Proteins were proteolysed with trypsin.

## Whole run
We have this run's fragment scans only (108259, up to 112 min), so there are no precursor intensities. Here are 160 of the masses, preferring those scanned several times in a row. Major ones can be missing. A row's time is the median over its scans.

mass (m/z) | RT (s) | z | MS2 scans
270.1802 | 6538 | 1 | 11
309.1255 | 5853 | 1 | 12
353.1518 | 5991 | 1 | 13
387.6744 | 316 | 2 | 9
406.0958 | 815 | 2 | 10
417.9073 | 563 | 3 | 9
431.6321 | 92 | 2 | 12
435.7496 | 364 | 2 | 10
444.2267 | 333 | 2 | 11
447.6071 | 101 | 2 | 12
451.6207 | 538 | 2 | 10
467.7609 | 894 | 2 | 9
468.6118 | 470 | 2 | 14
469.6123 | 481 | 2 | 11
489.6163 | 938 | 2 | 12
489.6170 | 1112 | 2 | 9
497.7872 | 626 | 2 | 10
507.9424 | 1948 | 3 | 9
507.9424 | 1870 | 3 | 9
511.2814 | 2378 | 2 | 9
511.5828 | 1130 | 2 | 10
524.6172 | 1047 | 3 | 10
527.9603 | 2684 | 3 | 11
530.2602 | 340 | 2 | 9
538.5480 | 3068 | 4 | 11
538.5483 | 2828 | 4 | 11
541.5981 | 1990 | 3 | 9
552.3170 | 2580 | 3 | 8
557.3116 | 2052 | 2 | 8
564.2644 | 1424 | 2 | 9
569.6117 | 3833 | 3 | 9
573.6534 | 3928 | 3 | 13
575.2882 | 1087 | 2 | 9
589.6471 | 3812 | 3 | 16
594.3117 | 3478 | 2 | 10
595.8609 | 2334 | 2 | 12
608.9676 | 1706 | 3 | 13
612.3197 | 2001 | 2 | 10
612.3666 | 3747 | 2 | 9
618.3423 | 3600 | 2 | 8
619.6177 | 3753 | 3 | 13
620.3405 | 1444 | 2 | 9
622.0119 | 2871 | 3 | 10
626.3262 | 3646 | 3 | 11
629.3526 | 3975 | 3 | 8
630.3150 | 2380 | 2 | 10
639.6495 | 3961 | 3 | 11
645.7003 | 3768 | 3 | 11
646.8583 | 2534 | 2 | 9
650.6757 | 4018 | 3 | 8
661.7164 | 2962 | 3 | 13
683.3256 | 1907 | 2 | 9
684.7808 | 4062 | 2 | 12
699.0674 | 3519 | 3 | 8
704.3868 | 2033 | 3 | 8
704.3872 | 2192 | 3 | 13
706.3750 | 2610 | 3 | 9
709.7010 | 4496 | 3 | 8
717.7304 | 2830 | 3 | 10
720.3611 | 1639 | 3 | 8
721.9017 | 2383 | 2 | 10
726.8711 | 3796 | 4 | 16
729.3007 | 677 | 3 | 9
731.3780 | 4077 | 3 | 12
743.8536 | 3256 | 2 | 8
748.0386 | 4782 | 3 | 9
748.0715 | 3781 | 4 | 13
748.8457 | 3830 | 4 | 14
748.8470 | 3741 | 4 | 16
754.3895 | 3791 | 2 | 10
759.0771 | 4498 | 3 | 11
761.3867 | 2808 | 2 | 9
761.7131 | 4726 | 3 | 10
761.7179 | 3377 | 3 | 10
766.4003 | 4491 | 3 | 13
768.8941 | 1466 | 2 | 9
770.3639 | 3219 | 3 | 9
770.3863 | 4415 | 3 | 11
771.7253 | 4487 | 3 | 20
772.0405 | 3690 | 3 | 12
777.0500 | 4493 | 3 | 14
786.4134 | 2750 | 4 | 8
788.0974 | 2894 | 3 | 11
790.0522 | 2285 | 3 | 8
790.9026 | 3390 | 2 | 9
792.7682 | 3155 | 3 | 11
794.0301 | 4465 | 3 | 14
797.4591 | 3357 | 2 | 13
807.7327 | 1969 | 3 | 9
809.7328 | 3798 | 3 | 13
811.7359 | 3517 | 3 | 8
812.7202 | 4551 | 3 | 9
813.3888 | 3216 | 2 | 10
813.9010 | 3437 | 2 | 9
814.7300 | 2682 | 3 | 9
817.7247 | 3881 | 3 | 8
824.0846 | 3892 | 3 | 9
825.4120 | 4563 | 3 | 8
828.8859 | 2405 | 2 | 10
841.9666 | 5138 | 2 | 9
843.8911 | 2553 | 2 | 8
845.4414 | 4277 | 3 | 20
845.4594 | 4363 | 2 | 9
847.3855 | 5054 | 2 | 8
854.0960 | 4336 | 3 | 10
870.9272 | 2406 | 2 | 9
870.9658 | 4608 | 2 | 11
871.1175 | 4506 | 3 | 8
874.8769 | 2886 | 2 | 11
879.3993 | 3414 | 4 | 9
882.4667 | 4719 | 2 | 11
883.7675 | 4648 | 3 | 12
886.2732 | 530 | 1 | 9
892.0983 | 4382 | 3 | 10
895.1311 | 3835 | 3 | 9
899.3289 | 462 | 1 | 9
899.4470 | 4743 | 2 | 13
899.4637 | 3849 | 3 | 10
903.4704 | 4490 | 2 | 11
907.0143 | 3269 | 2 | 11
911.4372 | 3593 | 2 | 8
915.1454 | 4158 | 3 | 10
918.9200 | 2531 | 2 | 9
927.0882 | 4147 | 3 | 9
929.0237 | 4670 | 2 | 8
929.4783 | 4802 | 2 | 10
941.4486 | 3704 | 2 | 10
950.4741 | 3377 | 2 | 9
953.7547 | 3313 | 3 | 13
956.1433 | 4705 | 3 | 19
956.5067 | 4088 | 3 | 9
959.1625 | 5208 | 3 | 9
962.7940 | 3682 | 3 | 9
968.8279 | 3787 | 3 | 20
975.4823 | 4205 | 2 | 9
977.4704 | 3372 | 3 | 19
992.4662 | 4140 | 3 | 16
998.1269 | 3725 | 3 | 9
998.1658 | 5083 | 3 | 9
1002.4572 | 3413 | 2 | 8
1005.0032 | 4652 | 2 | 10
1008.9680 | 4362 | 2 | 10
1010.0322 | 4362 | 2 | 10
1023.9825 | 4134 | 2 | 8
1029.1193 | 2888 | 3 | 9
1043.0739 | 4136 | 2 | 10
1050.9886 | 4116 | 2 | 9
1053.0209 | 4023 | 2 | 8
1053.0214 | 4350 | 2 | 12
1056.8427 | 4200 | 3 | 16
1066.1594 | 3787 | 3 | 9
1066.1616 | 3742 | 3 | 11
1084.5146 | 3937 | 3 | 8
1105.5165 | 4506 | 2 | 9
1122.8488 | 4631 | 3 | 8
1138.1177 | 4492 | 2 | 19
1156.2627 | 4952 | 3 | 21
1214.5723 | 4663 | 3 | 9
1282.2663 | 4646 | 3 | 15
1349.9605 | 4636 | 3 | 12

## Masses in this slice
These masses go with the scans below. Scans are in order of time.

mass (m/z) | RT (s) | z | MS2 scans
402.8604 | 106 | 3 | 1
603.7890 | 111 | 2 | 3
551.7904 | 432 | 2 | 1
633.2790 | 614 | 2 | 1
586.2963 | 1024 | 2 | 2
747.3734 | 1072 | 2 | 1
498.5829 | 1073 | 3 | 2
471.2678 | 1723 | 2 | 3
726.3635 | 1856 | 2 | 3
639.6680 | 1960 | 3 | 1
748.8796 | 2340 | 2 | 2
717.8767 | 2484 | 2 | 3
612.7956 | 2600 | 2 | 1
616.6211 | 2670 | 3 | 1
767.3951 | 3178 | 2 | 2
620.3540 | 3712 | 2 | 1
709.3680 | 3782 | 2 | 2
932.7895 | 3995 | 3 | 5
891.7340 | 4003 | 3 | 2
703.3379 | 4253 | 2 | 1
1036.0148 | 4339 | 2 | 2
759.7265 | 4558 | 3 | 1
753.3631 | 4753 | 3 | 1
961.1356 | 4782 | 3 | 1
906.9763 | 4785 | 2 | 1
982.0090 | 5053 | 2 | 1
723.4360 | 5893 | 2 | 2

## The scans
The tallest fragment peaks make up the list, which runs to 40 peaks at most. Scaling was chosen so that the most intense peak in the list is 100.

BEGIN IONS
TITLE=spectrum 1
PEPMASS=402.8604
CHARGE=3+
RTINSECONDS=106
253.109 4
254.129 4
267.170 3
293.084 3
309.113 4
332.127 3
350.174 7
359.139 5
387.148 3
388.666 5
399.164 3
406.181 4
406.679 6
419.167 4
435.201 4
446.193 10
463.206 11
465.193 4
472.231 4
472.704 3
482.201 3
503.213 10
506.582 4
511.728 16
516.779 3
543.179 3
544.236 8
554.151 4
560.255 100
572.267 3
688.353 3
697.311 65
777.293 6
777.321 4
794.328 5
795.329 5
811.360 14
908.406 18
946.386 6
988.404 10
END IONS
Peak assignments: y3 = 463.21; y4 = 560.26; y5 = 697.31; y6 = 811.36; y6^2 = 406.18; y7 = 908.41; y8^2 = 511.73; y6-NH3 = 794.33; y7-NH3^2 = 446.19; y8-NH3^2 = 503.21; y6-NH3 isotope = 795.33
Ranked matches:
  ALNPNHPC[Carbamidomethyl]QR	0.99

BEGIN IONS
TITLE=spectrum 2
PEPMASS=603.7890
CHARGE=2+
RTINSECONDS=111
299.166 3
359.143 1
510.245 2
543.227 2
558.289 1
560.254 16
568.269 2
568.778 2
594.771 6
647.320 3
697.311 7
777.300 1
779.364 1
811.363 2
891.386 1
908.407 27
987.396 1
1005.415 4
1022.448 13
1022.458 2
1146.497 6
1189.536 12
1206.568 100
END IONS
The same neutral mass as scan 1, at another charge and at about the same time. Recurring here: scan 1's y4, y5, y6 and y7.
Peak assignments: y4 = 560.25; y5 = 697.31; y6 = 811.36; y7 = 908.41; y8 = 1022.46; y9^2 = 568.27; b3 = 299.17; b6 = 647.32; y4-NH3 = 543.23; y7-NH3 = 891.39; y8-NH3 = 1005.42; prec = 1206.57
Ranked matches:
  ALNPNHPC[Carbamidomethyl]QR	0.99

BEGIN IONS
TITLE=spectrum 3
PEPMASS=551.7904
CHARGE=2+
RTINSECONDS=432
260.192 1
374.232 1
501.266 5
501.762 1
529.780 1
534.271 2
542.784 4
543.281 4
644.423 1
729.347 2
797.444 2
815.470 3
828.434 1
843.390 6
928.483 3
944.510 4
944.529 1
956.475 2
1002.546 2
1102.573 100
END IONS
Peak assignments: y2 = 260.19; y3 = 374.23; y7 = 815.47; y8 = 944.51; y9^2 = 501.27; b7 = 729.35; b8 = 843.39; b9 = 956.48; y7-H2O = 797.44; a9 = 928.48; prec-H2O^2 = 542.78; prec-NH3^2 = 543.28; prec = 1102.57
Ranked matches:
  TGEGDRLNLK	0.99

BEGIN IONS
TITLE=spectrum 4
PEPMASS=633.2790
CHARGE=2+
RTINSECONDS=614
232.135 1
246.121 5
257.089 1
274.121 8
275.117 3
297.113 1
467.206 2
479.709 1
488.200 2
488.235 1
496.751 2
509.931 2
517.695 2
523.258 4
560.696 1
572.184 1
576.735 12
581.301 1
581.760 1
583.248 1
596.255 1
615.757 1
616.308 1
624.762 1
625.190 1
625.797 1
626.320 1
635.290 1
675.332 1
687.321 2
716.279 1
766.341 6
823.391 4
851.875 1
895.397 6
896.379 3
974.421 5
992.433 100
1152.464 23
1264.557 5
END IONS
Peak assignments: y5 = 523.26; y7 = 766.34; y9 = 992.43; y10 = 1152.46; y10^2 = 576.74; b2 = 274.12; y9-H2O = 974.42; prec-NH3^2 = 624.76
Ranked matches:
  LC[Carbamidomethyl]PENEGYAGR	0.99

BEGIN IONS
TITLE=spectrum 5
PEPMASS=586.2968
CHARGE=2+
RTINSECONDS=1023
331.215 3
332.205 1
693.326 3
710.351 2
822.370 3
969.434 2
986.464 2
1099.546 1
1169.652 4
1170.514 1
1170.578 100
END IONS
Peak assignments: y2 = 331.22; y5 = 710.35; y7 = 986.46; y8 = 1099.55; y7-NH3 = 969.43; b6-H2O = 693.33; b7-H2O = 822.37
Ranked matches:
  ALFESYERR selected as M+1	0.90

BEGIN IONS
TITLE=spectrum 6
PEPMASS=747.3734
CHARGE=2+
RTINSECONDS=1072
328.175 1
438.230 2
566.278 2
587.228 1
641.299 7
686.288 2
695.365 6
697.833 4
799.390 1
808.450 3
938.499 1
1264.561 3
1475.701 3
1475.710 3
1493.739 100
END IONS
Peak assignments: y4 = 438.23; y6 = 695.37; y7 = 808.45; y11^2 = 641.30; y12^2 = 697.83; b6 = 686.29; b7 = 799.39; y11-NH3 = 1264.56; prec = 1493.74
Ranked matches:
  VIDDNELKEGYAK	0.90

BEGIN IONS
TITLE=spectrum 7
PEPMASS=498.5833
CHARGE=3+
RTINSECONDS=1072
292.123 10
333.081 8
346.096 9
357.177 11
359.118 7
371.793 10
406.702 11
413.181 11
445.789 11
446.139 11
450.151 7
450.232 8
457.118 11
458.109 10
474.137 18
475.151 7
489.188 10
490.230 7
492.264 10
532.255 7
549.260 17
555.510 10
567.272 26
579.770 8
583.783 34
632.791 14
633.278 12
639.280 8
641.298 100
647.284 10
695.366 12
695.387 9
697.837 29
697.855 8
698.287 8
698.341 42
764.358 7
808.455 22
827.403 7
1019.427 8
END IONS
The same neutral mass as scan 6, at another charge and at about the same time. The peaks in common include scan 6's y6, y7, y11^2 and y12^2.
Peak assignments: y5 = 567.27; y6 = 695.37; y7 = 808.46; y10^2 = 583.78; y11^2 = 641.30; y12^2 = 697.84; y5-H2O = 549.26; int. DNE = 359.12; y12^2 isotope = 698.34
Ranked matches:
  VIDDNELKEGYAK	0.99

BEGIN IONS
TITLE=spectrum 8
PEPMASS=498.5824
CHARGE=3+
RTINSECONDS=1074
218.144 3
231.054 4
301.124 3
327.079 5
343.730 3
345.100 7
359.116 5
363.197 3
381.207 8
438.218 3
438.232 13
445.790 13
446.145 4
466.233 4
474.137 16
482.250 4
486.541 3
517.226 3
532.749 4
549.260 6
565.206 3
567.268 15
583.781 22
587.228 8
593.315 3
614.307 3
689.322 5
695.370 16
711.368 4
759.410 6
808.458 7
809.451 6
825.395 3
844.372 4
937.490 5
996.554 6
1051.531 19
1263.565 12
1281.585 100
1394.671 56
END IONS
The same precursor as scan 7 and at about the same time. The peaks in common include scan 7's y5, y6, y7 and y10^2.
Peak assignments: y2 = 218.14; y3 = 381.21; y4 = 438.23; y5 = 567.27; y6 = 695.37; y7 = 808.46; y8 = 937.49; y9 = 1051.53; y10^2 = 583.78; y11 = 1281.59; y12 = 1394.67; y3-H2O = 363.20; y5-H2O = 549.26; y11-H2O = 1263.57; y12-NH3^2 = 689.32; int. DDN = 345.10; int. DNE = 359.12
Ranked matches:
  VIDDNELKEGYAK	0.99

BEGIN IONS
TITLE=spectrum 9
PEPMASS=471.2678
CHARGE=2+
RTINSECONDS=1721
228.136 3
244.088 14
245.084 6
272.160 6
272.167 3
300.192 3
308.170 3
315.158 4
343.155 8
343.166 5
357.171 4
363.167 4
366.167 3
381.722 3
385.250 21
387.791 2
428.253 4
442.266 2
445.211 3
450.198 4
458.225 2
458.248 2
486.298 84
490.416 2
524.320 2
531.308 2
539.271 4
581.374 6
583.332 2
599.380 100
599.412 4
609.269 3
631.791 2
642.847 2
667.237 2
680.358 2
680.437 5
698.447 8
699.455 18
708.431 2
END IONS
Peak assignments: y2 = 272.17; y3 = 385.25; y4 = 486.30; y5 = 599.38; y5^2 = 300.19; y6 = 698.45; b3 = 244.09; b4 = 343.16; y5-H2O = 581.37; y6-H2O = 680.44; b6-H2O = 539.27
Ranked matches:
  GGEVITIPR	0.99

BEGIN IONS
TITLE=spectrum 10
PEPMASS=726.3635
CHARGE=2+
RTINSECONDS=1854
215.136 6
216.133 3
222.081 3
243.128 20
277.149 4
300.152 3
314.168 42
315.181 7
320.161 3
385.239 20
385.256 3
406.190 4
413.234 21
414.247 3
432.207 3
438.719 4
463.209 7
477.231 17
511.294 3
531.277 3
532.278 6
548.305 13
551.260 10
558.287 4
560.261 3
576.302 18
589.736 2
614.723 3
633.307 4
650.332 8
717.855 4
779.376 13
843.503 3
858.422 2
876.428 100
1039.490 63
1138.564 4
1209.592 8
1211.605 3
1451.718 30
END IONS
Peak assignments: y5 = 551.26; y6 = 650.33; y7 = 779.38; y8 = 876.43; y8^2 = 438.72; y9 = 1039.49; y10 = 1138.56; y11 = 1209.59; b3 = 314.17; b4 = 413.23; b5 = 576.30; y2-H2O = 216.13; y6-NH3 = 633.31; y8-H2O = 858.42; b5-H2O = 558.29; a2 = 215.14; a5 = 548.31; prec-NH3^2 = 717.86; prec = 1451.72; int. EAV = 300.15
Ranked matches:
  LEAVYPEVESTSK	0.99

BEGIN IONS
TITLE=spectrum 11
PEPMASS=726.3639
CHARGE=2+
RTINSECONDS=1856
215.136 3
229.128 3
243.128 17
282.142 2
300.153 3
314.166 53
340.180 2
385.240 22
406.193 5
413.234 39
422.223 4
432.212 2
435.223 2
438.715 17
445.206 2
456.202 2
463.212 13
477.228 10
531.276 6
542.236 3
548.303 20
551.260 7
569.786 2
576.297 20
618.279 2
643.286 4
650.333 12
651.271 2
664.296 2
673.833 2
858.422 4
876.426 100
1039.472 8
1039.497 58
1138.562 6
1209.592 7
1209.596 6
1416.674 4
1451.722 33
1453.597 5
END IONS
The same precursor as scan 10 and at about the same time. Shared peaks include that scan's b5, y5, y6, y8, y8^2, y9, y10 and y11.
Peak assignments: y4 = 422.22; y5 = 551.26; y6 = 650.33; y8 = 876.43; y8^2 = 438.72; y9 = 1039.50; y10 = 1138.56; y10^2 = 569.79; y11 = 1209.60; b3 = 314.17; b4 = 413.23; b5 = 576.30; y8-H2O = 858.42; a2 = 215.14; a4 = 385.24; a5 = 548.30; prec = 1451.72; int. EAV-H2O = 282.14; int. EAV = 300.15; int. PEVEST = 643.29
Ranked matches:
  LEAVYPEVESTSK	0.99

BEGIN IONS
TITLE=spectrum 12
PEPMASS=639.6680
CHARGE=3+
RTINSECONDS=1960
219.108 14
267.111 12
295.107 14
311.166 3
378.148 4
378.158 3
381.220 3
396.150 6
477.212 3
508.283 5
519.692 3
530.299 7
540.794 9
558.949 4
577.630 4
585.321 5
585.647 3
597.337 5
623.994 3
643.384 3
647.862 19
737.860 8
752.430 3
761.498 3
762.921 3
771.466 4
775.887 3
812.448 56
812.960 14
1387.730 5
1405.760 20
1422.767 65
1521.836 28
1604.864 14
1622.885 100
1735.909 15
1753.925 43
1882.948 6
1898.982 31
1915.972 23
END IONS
Peak assignments: y4 = 530.30; y5 = 643.38; y6 = 771.47; y9^2 = 540.79; y10^2 = 597.34; y11^2 = 647.86; y12 = 1422.77; y13 = 1521.84; y14 = 1622.89; y15 = 1753.93; b2 = 295.11; b3 = 396.15; y12-NH3 = 1405.76; y14-H2O = 1604.86; y15-H2O = 1735.91; b3-H2O = 378.15; b4-H2O = 477.21; a2 = 267.11
Ranked matches:
  YMTVQTIGHDKLNQLR	0.99

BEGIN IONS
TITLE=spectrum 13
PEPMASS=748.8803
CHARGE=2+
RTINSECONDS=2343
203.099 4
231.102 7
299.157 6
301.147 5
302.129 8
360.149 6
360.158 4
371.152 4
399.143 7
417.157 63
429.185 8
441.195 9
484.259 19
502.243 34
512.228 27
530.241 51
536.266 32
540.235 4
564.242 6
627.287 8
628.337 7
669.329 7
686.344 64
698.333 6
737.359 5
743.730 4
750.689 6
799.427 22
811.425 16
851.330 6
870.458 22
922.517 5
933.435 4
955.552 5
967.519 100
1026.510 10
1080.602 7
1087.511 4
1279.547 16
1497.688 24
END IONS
Peak assignments: y7 = 686.34; y8 = 799.43; y9 = 870.46; y10 = 967.52; y10^2 = 484.26; y11 = 1080.60; b2 = 231.10; b3 = 302.13; b4 = 417.16; b5 = 530.24; b6 = 627.29; b7 = 698.33; b8 = 811.43; y7-NH3 = 669.33; b4-H2O = 399.14; b5-H2O = 512.23; a2 = 203.10; int. PNAADA = 540.24
Ranked matches:
  TEADIPAIPNAADAK	0.99

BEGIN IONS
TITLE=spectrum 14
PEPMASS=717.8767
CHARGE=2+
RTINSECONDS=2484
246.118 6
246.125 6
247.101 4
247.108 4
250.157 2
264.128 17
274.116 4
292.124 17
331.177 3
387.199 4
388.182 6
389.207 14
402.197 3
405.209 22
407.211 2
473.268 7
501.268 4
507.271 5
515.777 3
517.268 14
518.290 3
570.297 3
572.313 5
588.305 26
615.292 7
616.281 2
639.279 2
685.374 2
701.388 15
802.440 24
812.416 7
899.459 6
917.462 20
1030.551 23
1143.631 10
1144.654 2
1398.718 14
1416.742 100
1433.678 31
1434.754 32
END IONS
Peak assignments: y4 = 389.21; y5 = 517.27; y6 = 588.31; y7 = 701.39; y8 = 802.44; y9 = 917.46; y10 = 1030.55; y10^2 = 515.78; y11 = 1143.63; y11^2 = 572.31; b2 = 292.12; b3 = 405.21; b4 = 518.29; y9-H2O = 899.46; y10-NH3^2 = 507.27; b2-H2O = 274.12; b3-H2O = 387.20; b3-NH3 = 388.18; b4-NH3 = 501.27; b5-NH3 = 616.28; a2 = 264.13; prec = 1434.75
Ranked matches:
  QYIIDTIAQGGQK	0.99

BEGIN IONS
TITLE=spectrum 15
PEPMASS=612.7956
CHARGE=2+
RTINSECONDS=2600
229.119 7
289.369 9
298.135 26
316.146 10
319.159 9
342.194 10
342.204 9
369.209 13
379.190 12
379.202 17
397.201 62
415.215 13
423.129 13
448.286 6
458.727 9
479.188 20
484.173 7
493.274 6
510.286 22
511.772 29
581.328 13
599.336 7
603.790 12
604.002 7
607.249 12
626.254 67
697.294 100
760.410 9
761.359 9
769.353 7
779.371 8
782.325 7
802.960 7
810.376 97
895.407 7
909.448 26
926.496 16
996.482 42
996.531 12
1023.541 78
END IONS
Peak assignments: y3 = 319.16; y4 = 479.19; y5 = 626.25; y6 = 697.29; y7 = 810.38; y8 = 909.45; y9 = 996.48; b2 = 229.12; b3 = 316.15; b4 = 415.22; b6 = 599.34; b3-H2O = 298.14; b4-H2O = 397.20; b5-H2O = 510.29; b6-H2O = 581.33; prec-H2O^2 = 603.79; int. FC[Carbamidomethyl]D = 423.13
Ranked matches:
  EVSVLAFC[Carbamidomethyl]DGK	0.99

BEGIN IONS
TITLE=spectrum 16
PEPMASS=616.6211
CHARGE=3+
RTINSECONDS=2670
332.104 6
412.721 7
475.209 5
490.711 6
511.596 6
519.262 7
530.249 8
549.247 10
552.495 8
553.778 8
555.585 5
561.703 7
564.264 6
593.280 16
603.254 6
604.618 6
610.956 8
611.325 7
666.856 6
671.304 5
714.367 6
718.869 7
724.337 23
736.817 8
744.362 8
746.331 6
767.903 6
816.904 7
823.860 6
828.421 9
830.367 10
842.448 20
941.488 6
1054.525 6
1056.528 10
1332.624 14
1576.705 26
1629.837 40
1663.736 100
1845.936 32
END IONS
Peak assignments: y6 = 714.37; y7 = 828.42; y8 = 941.49; y9 = 1056.53; y10^2 = 593.28; y11 = 1332.62; y12^2 = 724.34; y13 = 1576.71; y14 = 1663.74; y14-NH3^2 = 823.86; prec-NH3^3 = 610.96
Ranked matches:
  ALSEDFEDLNHDTTLK	0.99

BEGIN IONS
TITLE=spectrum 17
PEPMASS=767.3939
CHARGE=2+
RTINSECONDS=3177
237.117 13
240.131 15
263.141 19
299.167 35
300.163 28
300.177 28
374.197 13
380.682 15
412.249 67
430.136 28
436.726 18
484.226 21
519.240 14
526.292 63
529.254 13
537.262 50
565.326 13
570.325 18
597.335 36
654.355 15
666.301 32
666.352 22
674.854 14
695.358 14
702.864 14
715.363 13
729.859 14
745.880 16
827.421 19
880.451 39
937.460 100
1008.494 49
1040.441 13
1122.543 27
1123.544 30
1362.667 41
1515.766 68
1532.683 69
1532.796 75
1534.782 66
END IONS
Peak assignments: y4 = 537.26; y5 = 666.30; y7 = 880.45; y8 = 937.46; y9 = 1008.49; y10 = 1122.54; y12^2 = 674.85; b3 = 299.17; b4 = 412.25; b5 = 526.29; b6 = 597.34; b7 = 654.36; y12-NH3^2 = 666.35; y10 isotope = 1123.54
Ranked matches:
  NALLNAGLTEQFDK	0.99

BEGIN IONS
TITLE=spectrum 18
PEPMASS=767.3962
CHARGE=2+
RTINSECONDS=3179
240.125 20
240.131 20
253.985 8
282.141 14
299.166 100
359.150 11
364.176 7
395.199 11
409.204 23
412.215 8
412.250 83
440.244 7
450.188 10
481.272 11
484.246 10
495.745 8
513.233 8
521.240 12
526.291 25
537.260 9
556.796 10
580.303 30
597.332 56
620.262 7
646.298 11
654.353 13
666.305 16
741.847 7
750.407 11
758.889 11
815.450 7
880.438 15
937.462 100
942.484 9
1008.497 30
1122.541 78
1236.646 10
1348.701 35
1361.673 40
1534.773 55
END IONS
Same precursor as scan 17 and at about the same time. The peaks in common include scan 17's b6, b7, y4, y5, y7, y8, y9 and y10.
Peak assignments: y3 = 409.20; y4 = 537.26; y5 = 666.31; y7 = 880.44; y8 = 937.46; y9 = 1008.50; y10 = 1122.54; y12 = 1348.70; b3 = 299.17; b4 = 412.25; b5 = 526.29; b6 = 597.33; b7 = 654.35; y9-H2O^2 = 495.75; b3-NH3 = 282.14; b6-NH3 = 580.30; b8-NH3 = 750.41; prec-NH3^2 = 758.89
Ranked matches:
  NALLNAGLTEQFDK	0.99

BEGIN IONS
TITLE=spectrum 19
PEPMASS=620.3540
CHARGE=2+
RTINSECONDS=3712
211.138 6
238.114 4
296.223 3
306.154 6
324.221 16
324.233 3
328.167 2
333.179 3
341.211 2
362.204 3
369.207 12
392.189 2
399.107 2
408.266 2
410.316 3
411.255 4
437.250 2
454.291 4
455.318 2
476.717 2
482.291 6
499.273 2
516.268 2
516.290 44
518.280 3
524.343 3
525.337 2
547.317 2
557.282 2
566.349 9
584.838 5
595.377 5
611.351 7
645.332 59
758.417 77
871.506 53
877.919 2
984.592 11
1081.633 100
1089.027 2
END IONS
Peak assignments: y2 = 306.15; y4 = 516.29; y5 = 645.33; y6 = 758.42; y7 = 871.51; y8 = 984.59; y9 = 1081.63; y10^2 = 584.84; b4 = 369.21; b5 = 482.29; b6 = 595.38; y4-NH3 = 499.27; b3-H2O = 238.11; prec-H2O^2 = 611.35; int. SPIL = 411.26; int. PILLE = 566.35
Ranked matches:
  ASPILLEPIMR	0.99

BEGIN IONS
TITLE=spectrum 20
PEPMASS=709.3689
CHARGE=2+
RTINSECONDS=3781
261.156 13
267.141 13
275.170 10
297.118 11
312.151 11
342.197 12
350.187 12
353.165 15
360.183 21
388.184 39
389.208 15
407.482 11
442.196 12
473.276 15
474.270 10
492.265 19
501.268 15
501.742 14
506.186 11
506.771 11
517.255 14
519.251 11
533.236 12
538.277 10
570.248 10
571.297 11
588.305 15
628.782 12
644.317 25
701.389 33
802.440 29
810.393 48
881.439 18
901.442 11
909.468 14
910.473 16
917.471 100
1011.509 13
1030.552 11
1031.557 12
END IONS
Against scan 14, this peptide measures about 17.02 Da lighter. The peaks in common include scan 14's y4, y6, y7, y8, y9 and y10. Moved by the same mass: scan 14's b3 to 388.18, b4 to 501.27.
Peak assignments: y2 = 275.17; y4 = 389.21; y6 = 588.31; y7 = 701.39; y8 = 802.44; y9 = 917.47; y10 = 1030.55; b3 = 388.18; b4 = 501.27; y10-H2O^2 = 506.77; b9-H2O = 1011.51; a3 = 360.18; a4 = 473.28; y10 isotope = 1031.56
Ranked matches:
  [Gln->pyro-Glu]-QYIIDTIAQGGQK	0.99

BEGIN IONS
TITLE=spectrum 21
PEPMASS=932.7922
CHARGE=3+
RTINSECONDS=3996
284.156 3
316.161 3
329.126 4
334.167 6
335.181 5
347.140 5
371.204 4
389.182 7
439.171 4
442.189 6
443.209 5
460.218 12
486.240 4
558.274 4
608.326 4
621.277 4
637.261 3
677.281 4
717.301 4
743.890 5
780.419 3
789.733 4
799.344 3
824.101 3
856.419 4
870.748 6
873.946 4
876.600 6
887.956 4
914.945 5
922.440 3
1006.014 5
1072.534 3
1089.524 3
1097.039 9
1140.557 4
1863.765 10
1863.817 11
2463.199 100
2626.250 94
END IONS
Peak assignments: -
Ranked matches: unknown

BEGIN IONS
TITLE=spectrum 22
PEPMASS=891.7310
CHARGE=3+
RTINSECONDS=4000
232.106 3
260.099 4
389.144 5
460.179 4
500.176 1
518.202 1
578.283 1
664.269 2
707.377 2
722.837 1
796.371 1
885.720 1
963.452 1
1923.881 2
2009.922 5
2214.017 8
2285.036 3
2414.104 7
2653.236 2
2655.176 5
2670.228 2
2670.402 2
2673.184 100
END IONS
Peak assignments: y13^2 = 722.84; y14^2 = 796.37; y18 = 2009.92; y20 = 2214.02; y21 = 2285.04; y22 = 2414.10; b3 = 389.14; b4 = 460.18; b6 = 664.27; prec-H2O^3 = 885.72; prec = 2673.18
Ranked matches:
  C[Carbamidomethyl]VEAGFSSIMFDGSHYPIDENVAK	0.90

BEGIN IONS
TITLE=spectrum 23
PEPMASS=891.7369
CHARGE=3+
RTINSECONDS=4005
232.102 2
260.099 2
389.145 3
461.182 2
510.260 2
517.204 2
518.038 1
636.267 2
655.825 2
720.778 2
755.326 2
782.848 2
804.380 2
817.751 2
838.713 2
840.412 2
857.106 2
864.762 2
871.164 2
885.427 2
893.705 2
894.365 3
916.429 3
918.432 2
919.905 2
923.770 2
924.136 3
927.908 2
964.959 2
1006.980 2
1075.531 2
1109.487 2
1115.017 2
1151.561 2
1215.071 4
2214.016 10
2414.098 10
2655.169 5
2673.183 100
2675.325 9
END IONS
The same precursor as scan 22 and at about the same time. Recurring here: scan 22's b3, y20 and y22.
Peak assignments: y16^2 = 918.43; y20 = 2214.02; y22 = 2414.10; b3 = 389.15; b5 = 517.20; prec = 2673.18
Ranked matches:
  C[Carbamidomethyl]VEAGFSSIMFDGSHYPIDENVAK	0.60

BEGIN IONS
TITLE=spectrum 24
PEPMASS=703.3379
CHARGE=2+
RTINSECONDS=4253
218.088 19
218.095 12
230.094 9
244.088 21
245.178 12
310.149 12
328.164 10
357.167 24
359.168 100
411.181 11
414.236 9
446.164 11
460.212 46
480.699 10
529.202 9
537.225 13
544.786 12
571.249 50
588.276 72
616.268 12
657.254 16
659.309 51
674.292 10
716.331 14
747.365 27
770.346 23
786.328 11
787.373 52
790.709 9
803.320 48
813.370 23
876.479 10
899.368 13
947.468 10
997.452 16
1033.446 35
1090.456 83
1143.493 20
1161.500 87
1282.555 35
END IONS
Peak assignments: y7 = 747.37; b3 = 359.17; b4 = 460.21; b6 = 588.28; b7 = 659.31; b8 = 787.37; b10 = 1033.45; b11 = 1090.46; b12 = 1161.50; b6-NH3 = 571.25; b8-NH3 = 770.35; b12-H2O = 1143.49; a2 = 218.10; int. AQMD = 446.16
Ranked matches:
  NMITGAAQMDGAIL	0.99

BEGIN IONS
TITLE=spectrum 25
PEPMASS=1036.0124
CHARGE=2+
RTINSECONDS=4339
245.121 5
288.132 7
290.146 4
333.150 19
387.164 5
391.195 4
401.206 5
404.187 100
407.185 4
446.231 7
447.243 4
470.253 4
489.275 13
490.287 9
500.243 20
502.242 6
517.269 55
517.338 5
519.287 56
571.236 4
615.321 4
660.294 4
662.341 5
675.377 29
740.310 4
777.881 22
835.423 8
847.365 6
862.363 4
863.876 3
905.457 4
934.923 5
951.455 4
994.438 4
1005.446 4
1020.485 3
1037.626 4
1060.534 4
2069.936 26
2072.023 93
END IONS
Peak assignments: y5 = 519.29; y7 = 675.38; y14^2 = 777.88; y17^2 = 905.46; b3 = 333.15; b4 = 404.19; b5 = 517.27; b9 = 1020.49; b4-NH3 = 387.16; b5-NH3 = 500.24; a5 = 489.28; int. FAA = 290.15
Ranked matches:
  NFAAIPYENYNVGVPFAGK	0.90

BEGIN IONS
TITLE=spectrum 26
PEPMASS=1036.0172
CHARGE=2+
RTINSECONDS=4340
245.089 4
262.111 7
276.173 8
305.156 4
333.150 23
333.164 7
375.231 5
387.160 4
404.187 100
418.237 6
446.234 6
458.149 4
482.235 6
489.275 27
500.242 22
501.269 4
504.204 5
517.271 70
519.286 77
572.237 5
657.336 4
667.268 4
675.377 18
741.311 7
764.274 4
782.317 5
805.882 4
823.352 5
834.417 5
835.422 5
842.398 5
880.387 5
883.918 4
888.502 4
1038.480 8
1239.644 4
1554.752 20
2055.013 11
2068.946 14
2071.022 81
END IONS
Same precursor as scan 25 and at about the same time. The peaks in common include scan 25's b3, b4, b5, y5 and y7.
Peak assignments: y5 = 519.29; y7 = 675.38; y9 = 888.50; y14 = 1554.75; y15^2 = 834.42; b2 = 262.11; b3 = 333.15; b4 = 404.19; b5 = 517.27; b2-NH3 = 245.09; b4-NH3 = 387.16; b5-NH3 = 500.24; a3 = 305.16; a5 = 489.28; int. PYEN = 504.20; int. PYENY = 667.27
Ranked matches:
  NFAAIPYENYNVGVPFAGK	0.90

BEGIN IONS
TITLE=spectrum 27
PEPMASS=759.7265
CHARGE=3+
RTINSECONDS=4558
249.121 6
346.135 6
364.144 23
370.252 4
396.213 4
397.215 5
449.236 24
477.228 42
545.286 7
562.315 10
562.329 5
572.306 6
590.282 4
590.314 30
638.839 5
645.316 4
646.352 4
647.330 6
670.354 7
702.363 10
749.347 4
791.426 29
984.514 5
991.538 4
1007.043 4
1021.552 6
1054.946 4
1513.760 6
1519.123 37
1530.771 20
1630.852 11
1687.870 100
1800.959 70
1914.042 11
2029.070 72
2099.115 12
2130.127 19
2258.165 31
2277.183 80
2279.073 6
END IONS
Peak assignments: y7 = 791.43; y7^2 = 396.21; y9 = 991.54; y12^2 = 702.36; y14 = 1630.85; y15 = 1687.87; y16 = 1800.96; y17 = 1914.04; y18 = 2029.07; y19 = 2130.13; b2 = 249.12; b3 = 364.14; b4 = 477.23; b5 = 590.31; b6 = 647.33; y13-H2O = 1513.76; b3-H2O = 346.14; b5-H2O = 572.31; b9-H2O = 984.51; a4 = 449.24; a5 = 562.32; prec = 2277.18; int. PASEFL = 645.32
Ranked matches:
  FTDLIGVQQHFTVPASEFLK	0.90

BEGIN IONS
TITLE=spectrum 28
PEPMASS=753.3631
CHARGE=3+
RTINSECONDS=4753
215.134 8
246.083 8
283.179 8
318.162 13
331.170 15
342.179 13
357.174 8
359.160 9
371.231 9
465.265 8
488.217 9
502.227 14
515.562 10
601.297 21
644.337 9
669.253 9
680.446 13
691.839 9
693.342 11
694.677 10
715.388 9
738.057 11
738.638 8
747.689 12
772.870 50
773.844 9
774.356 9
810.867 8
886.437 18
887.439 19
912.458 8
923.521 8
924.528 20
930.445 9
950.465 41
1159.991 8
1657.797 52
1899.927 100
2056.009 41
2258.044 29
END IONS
Peak assignments: y6 = 680.45; y8 = 923.52; y13^2 = 772.87; y14 = 1657.80; y16 = 1899.93; y16^2 = 950.47; y18 = 2056.01; b5 = 488.22; b6 = 601.30; prec-NH3^3 = 747.69; int. ENL = 357.17
Ranked matches:
  AMGVELLC[Carbamidomethyl]ESNMENLLAHVK	0.90

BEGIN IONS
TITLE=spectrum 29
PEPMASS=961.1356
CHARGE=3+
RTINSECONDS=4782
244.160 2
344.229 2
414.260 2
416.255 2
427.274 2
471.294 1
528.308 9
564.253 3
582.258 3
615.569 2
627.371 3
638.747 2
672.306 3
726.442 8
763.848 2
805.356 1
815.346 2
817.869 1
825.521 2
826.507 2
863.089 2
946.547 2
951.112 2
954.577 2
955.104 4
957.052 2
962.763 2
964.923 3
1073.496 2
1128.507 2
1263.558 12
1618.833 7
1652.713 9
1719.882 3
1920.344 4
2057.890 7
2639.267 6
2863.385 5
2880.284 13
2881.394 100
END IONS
Peak assignments: y2 = 244.16; y4 = 414.26; y5 = 471.29; y6 = 528.31; y7 = 627.37; y8 = 726.44; y9 = 825.52; y15 = 1618.83; y16 = 1719.88; b4 = 564.25; b7 = 805.36; b11 = 1263.56; b14 = 1652.71; b16^2 = 964.92; b12-NH3^2 = 672.31; b14-H2O^2 = 817.87; prec = 2881.39
Ranked matches:
  MRFEPSGDLETPYEFEQVVVGGAVPK	0.90

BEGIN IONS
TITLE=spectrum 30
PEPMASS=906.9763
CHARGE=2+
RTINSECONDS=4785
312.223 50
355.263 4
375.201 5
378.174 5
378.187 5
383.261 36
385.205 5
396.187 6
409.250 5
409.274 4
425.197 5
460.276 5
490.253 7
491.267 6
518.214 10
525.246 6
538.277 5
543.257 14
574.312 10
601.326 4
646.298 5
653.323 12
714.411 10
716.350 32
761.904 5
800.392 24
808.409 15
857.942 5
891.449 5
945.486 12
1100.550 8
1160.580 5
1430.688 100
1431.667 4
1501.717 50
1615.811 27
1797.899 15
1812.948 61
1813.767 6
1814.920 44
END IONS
Peak assignments: y5 = 490.25; y6 = 653.32; y7 = 800.39; y13 = 1430.69; y14 = 1501.72; b3 = 312.22; b4 = 383.26; b7 = 714.41
Ranked matches:
  VVIAPSFADIFYGNTAK	0.90

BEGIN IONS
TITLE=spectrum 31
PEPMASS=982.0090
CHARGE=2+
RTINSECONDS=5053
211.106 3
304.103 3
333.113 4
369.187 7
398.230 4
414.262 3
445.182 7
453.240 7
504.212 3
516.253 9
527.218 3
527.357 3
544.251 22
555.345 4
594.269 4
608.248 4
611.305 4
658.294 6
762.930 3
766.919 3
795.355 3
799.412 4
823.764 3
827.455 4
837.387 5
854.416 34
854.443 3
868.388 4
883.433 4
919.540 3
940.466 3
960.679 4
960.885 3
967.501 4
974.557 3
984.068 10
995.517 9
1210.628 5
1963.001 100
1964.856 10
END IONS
Peak assignments: y3 = 369.19; y6 = 658.29; y8 = 854.42; y9 = 967.50; y14^2 = 766.92; b5 = 544.25; b8 = 883.43; y8-NH3 = 837.39; prec = 1963.00; int. GNC[Carbamidomethyl]L = 445.18
Ranked matches:
  VGNC[Carbamidomethyl]LPLELIPVGTMVHN	0.90

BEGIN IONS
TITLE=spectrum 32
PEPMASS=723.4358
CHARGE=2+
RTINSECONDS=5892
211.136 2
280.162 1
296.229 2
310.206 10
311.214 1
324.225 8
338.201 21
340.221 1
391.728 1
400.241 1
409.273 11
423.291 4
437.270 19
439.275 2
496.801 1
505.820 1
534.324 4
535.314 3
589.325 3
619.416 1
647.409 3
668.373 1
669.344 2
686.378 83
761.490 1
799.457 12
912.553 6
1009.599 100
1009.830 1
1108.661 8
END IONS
Peak assignments: y5 = 589.33; y6 = 686.38; y7 = 799.46; y7^2 = 400.24; y8 = 912.55; y9 = 1009.60; y10 = 1108.66; b3 = 338.20; b4 = 437.27; b5 = 534.32; b6 = 647.41; y6-H2O = 668.37; y6-NH3 = 669.34; y7-NH3^2 = 391.73; a3 = 310.21; a6 = 619.42; int. PLI = 324.23; int. LIVP = 423.29
Ranked matches:
  [Gln->pyro-Glu]-QLIVPLIPSIVDR	0.99

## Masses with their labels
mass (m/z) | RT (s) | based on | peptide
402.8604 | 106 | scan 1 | ALNPNHPC[Carbamidomethyl]QR
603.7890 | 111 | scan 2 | ALNPNHPC[Carbamidomethyl]QR
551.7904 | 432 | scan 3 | TGEGDRLNLK
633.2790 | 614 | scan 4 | LC[Carbamidomethyl]PENEGYAGR
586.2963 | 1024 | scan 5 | ALFESYERR selected as M+1
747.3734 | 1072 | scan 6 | VIDDNELKEGYAK
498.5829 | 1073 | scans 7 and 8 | VIDDNELKEGYAK
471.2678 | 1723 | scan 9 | GGEVITIPR
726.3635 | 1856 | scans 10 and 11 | LEAVYPEVESTSK
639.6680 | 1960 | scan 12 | YMTVQTIGHDKLNQLR
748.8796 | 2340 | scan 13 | TEADIPAIPNAADAK
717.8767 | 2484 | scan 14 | QYIIDTIAQGGQK
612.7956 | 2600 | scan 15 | EVSVLAFC[Carbamidomethyl]DGK
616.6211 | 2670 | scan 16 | ALSEDFEDLNHDTTLK
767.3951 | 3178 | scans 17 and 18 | NALLNAGLTEQFDK
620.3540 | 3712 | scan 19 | ASPILLEPIMR
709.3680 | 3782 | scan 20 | [Gln->pyro-Glu]-QYIIDTIAQGGQK
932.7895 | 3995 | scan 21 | unknown
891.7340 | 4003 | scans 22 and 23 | C[Carbamidomethyl]VEAGFSSIMFDGSHYPIDENVAK
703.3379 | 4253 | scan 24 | NMITGAAQMDGAIL
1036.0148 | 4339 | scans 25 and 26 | NFAAIPYENYNVGVPFAGK
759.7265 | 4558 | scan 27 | FTDLIGVQQHFTVPASEFLK
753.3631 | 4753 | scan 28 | AMGVELLC[Carbamidomethyl]ESNMENLLAHVK
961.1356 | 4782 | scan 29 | MRFEPSGDLETPYEFEQVVVGGAVPK
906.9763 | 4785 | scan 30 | VVIAPSFADIFYGNTAK
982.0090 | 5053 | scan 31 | VGNC[Carbamidomethyl]LPLELIPVGTMVHN
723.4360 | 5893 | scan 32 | [Gln->pyro-Glu]-QLIVPLIPSIVDR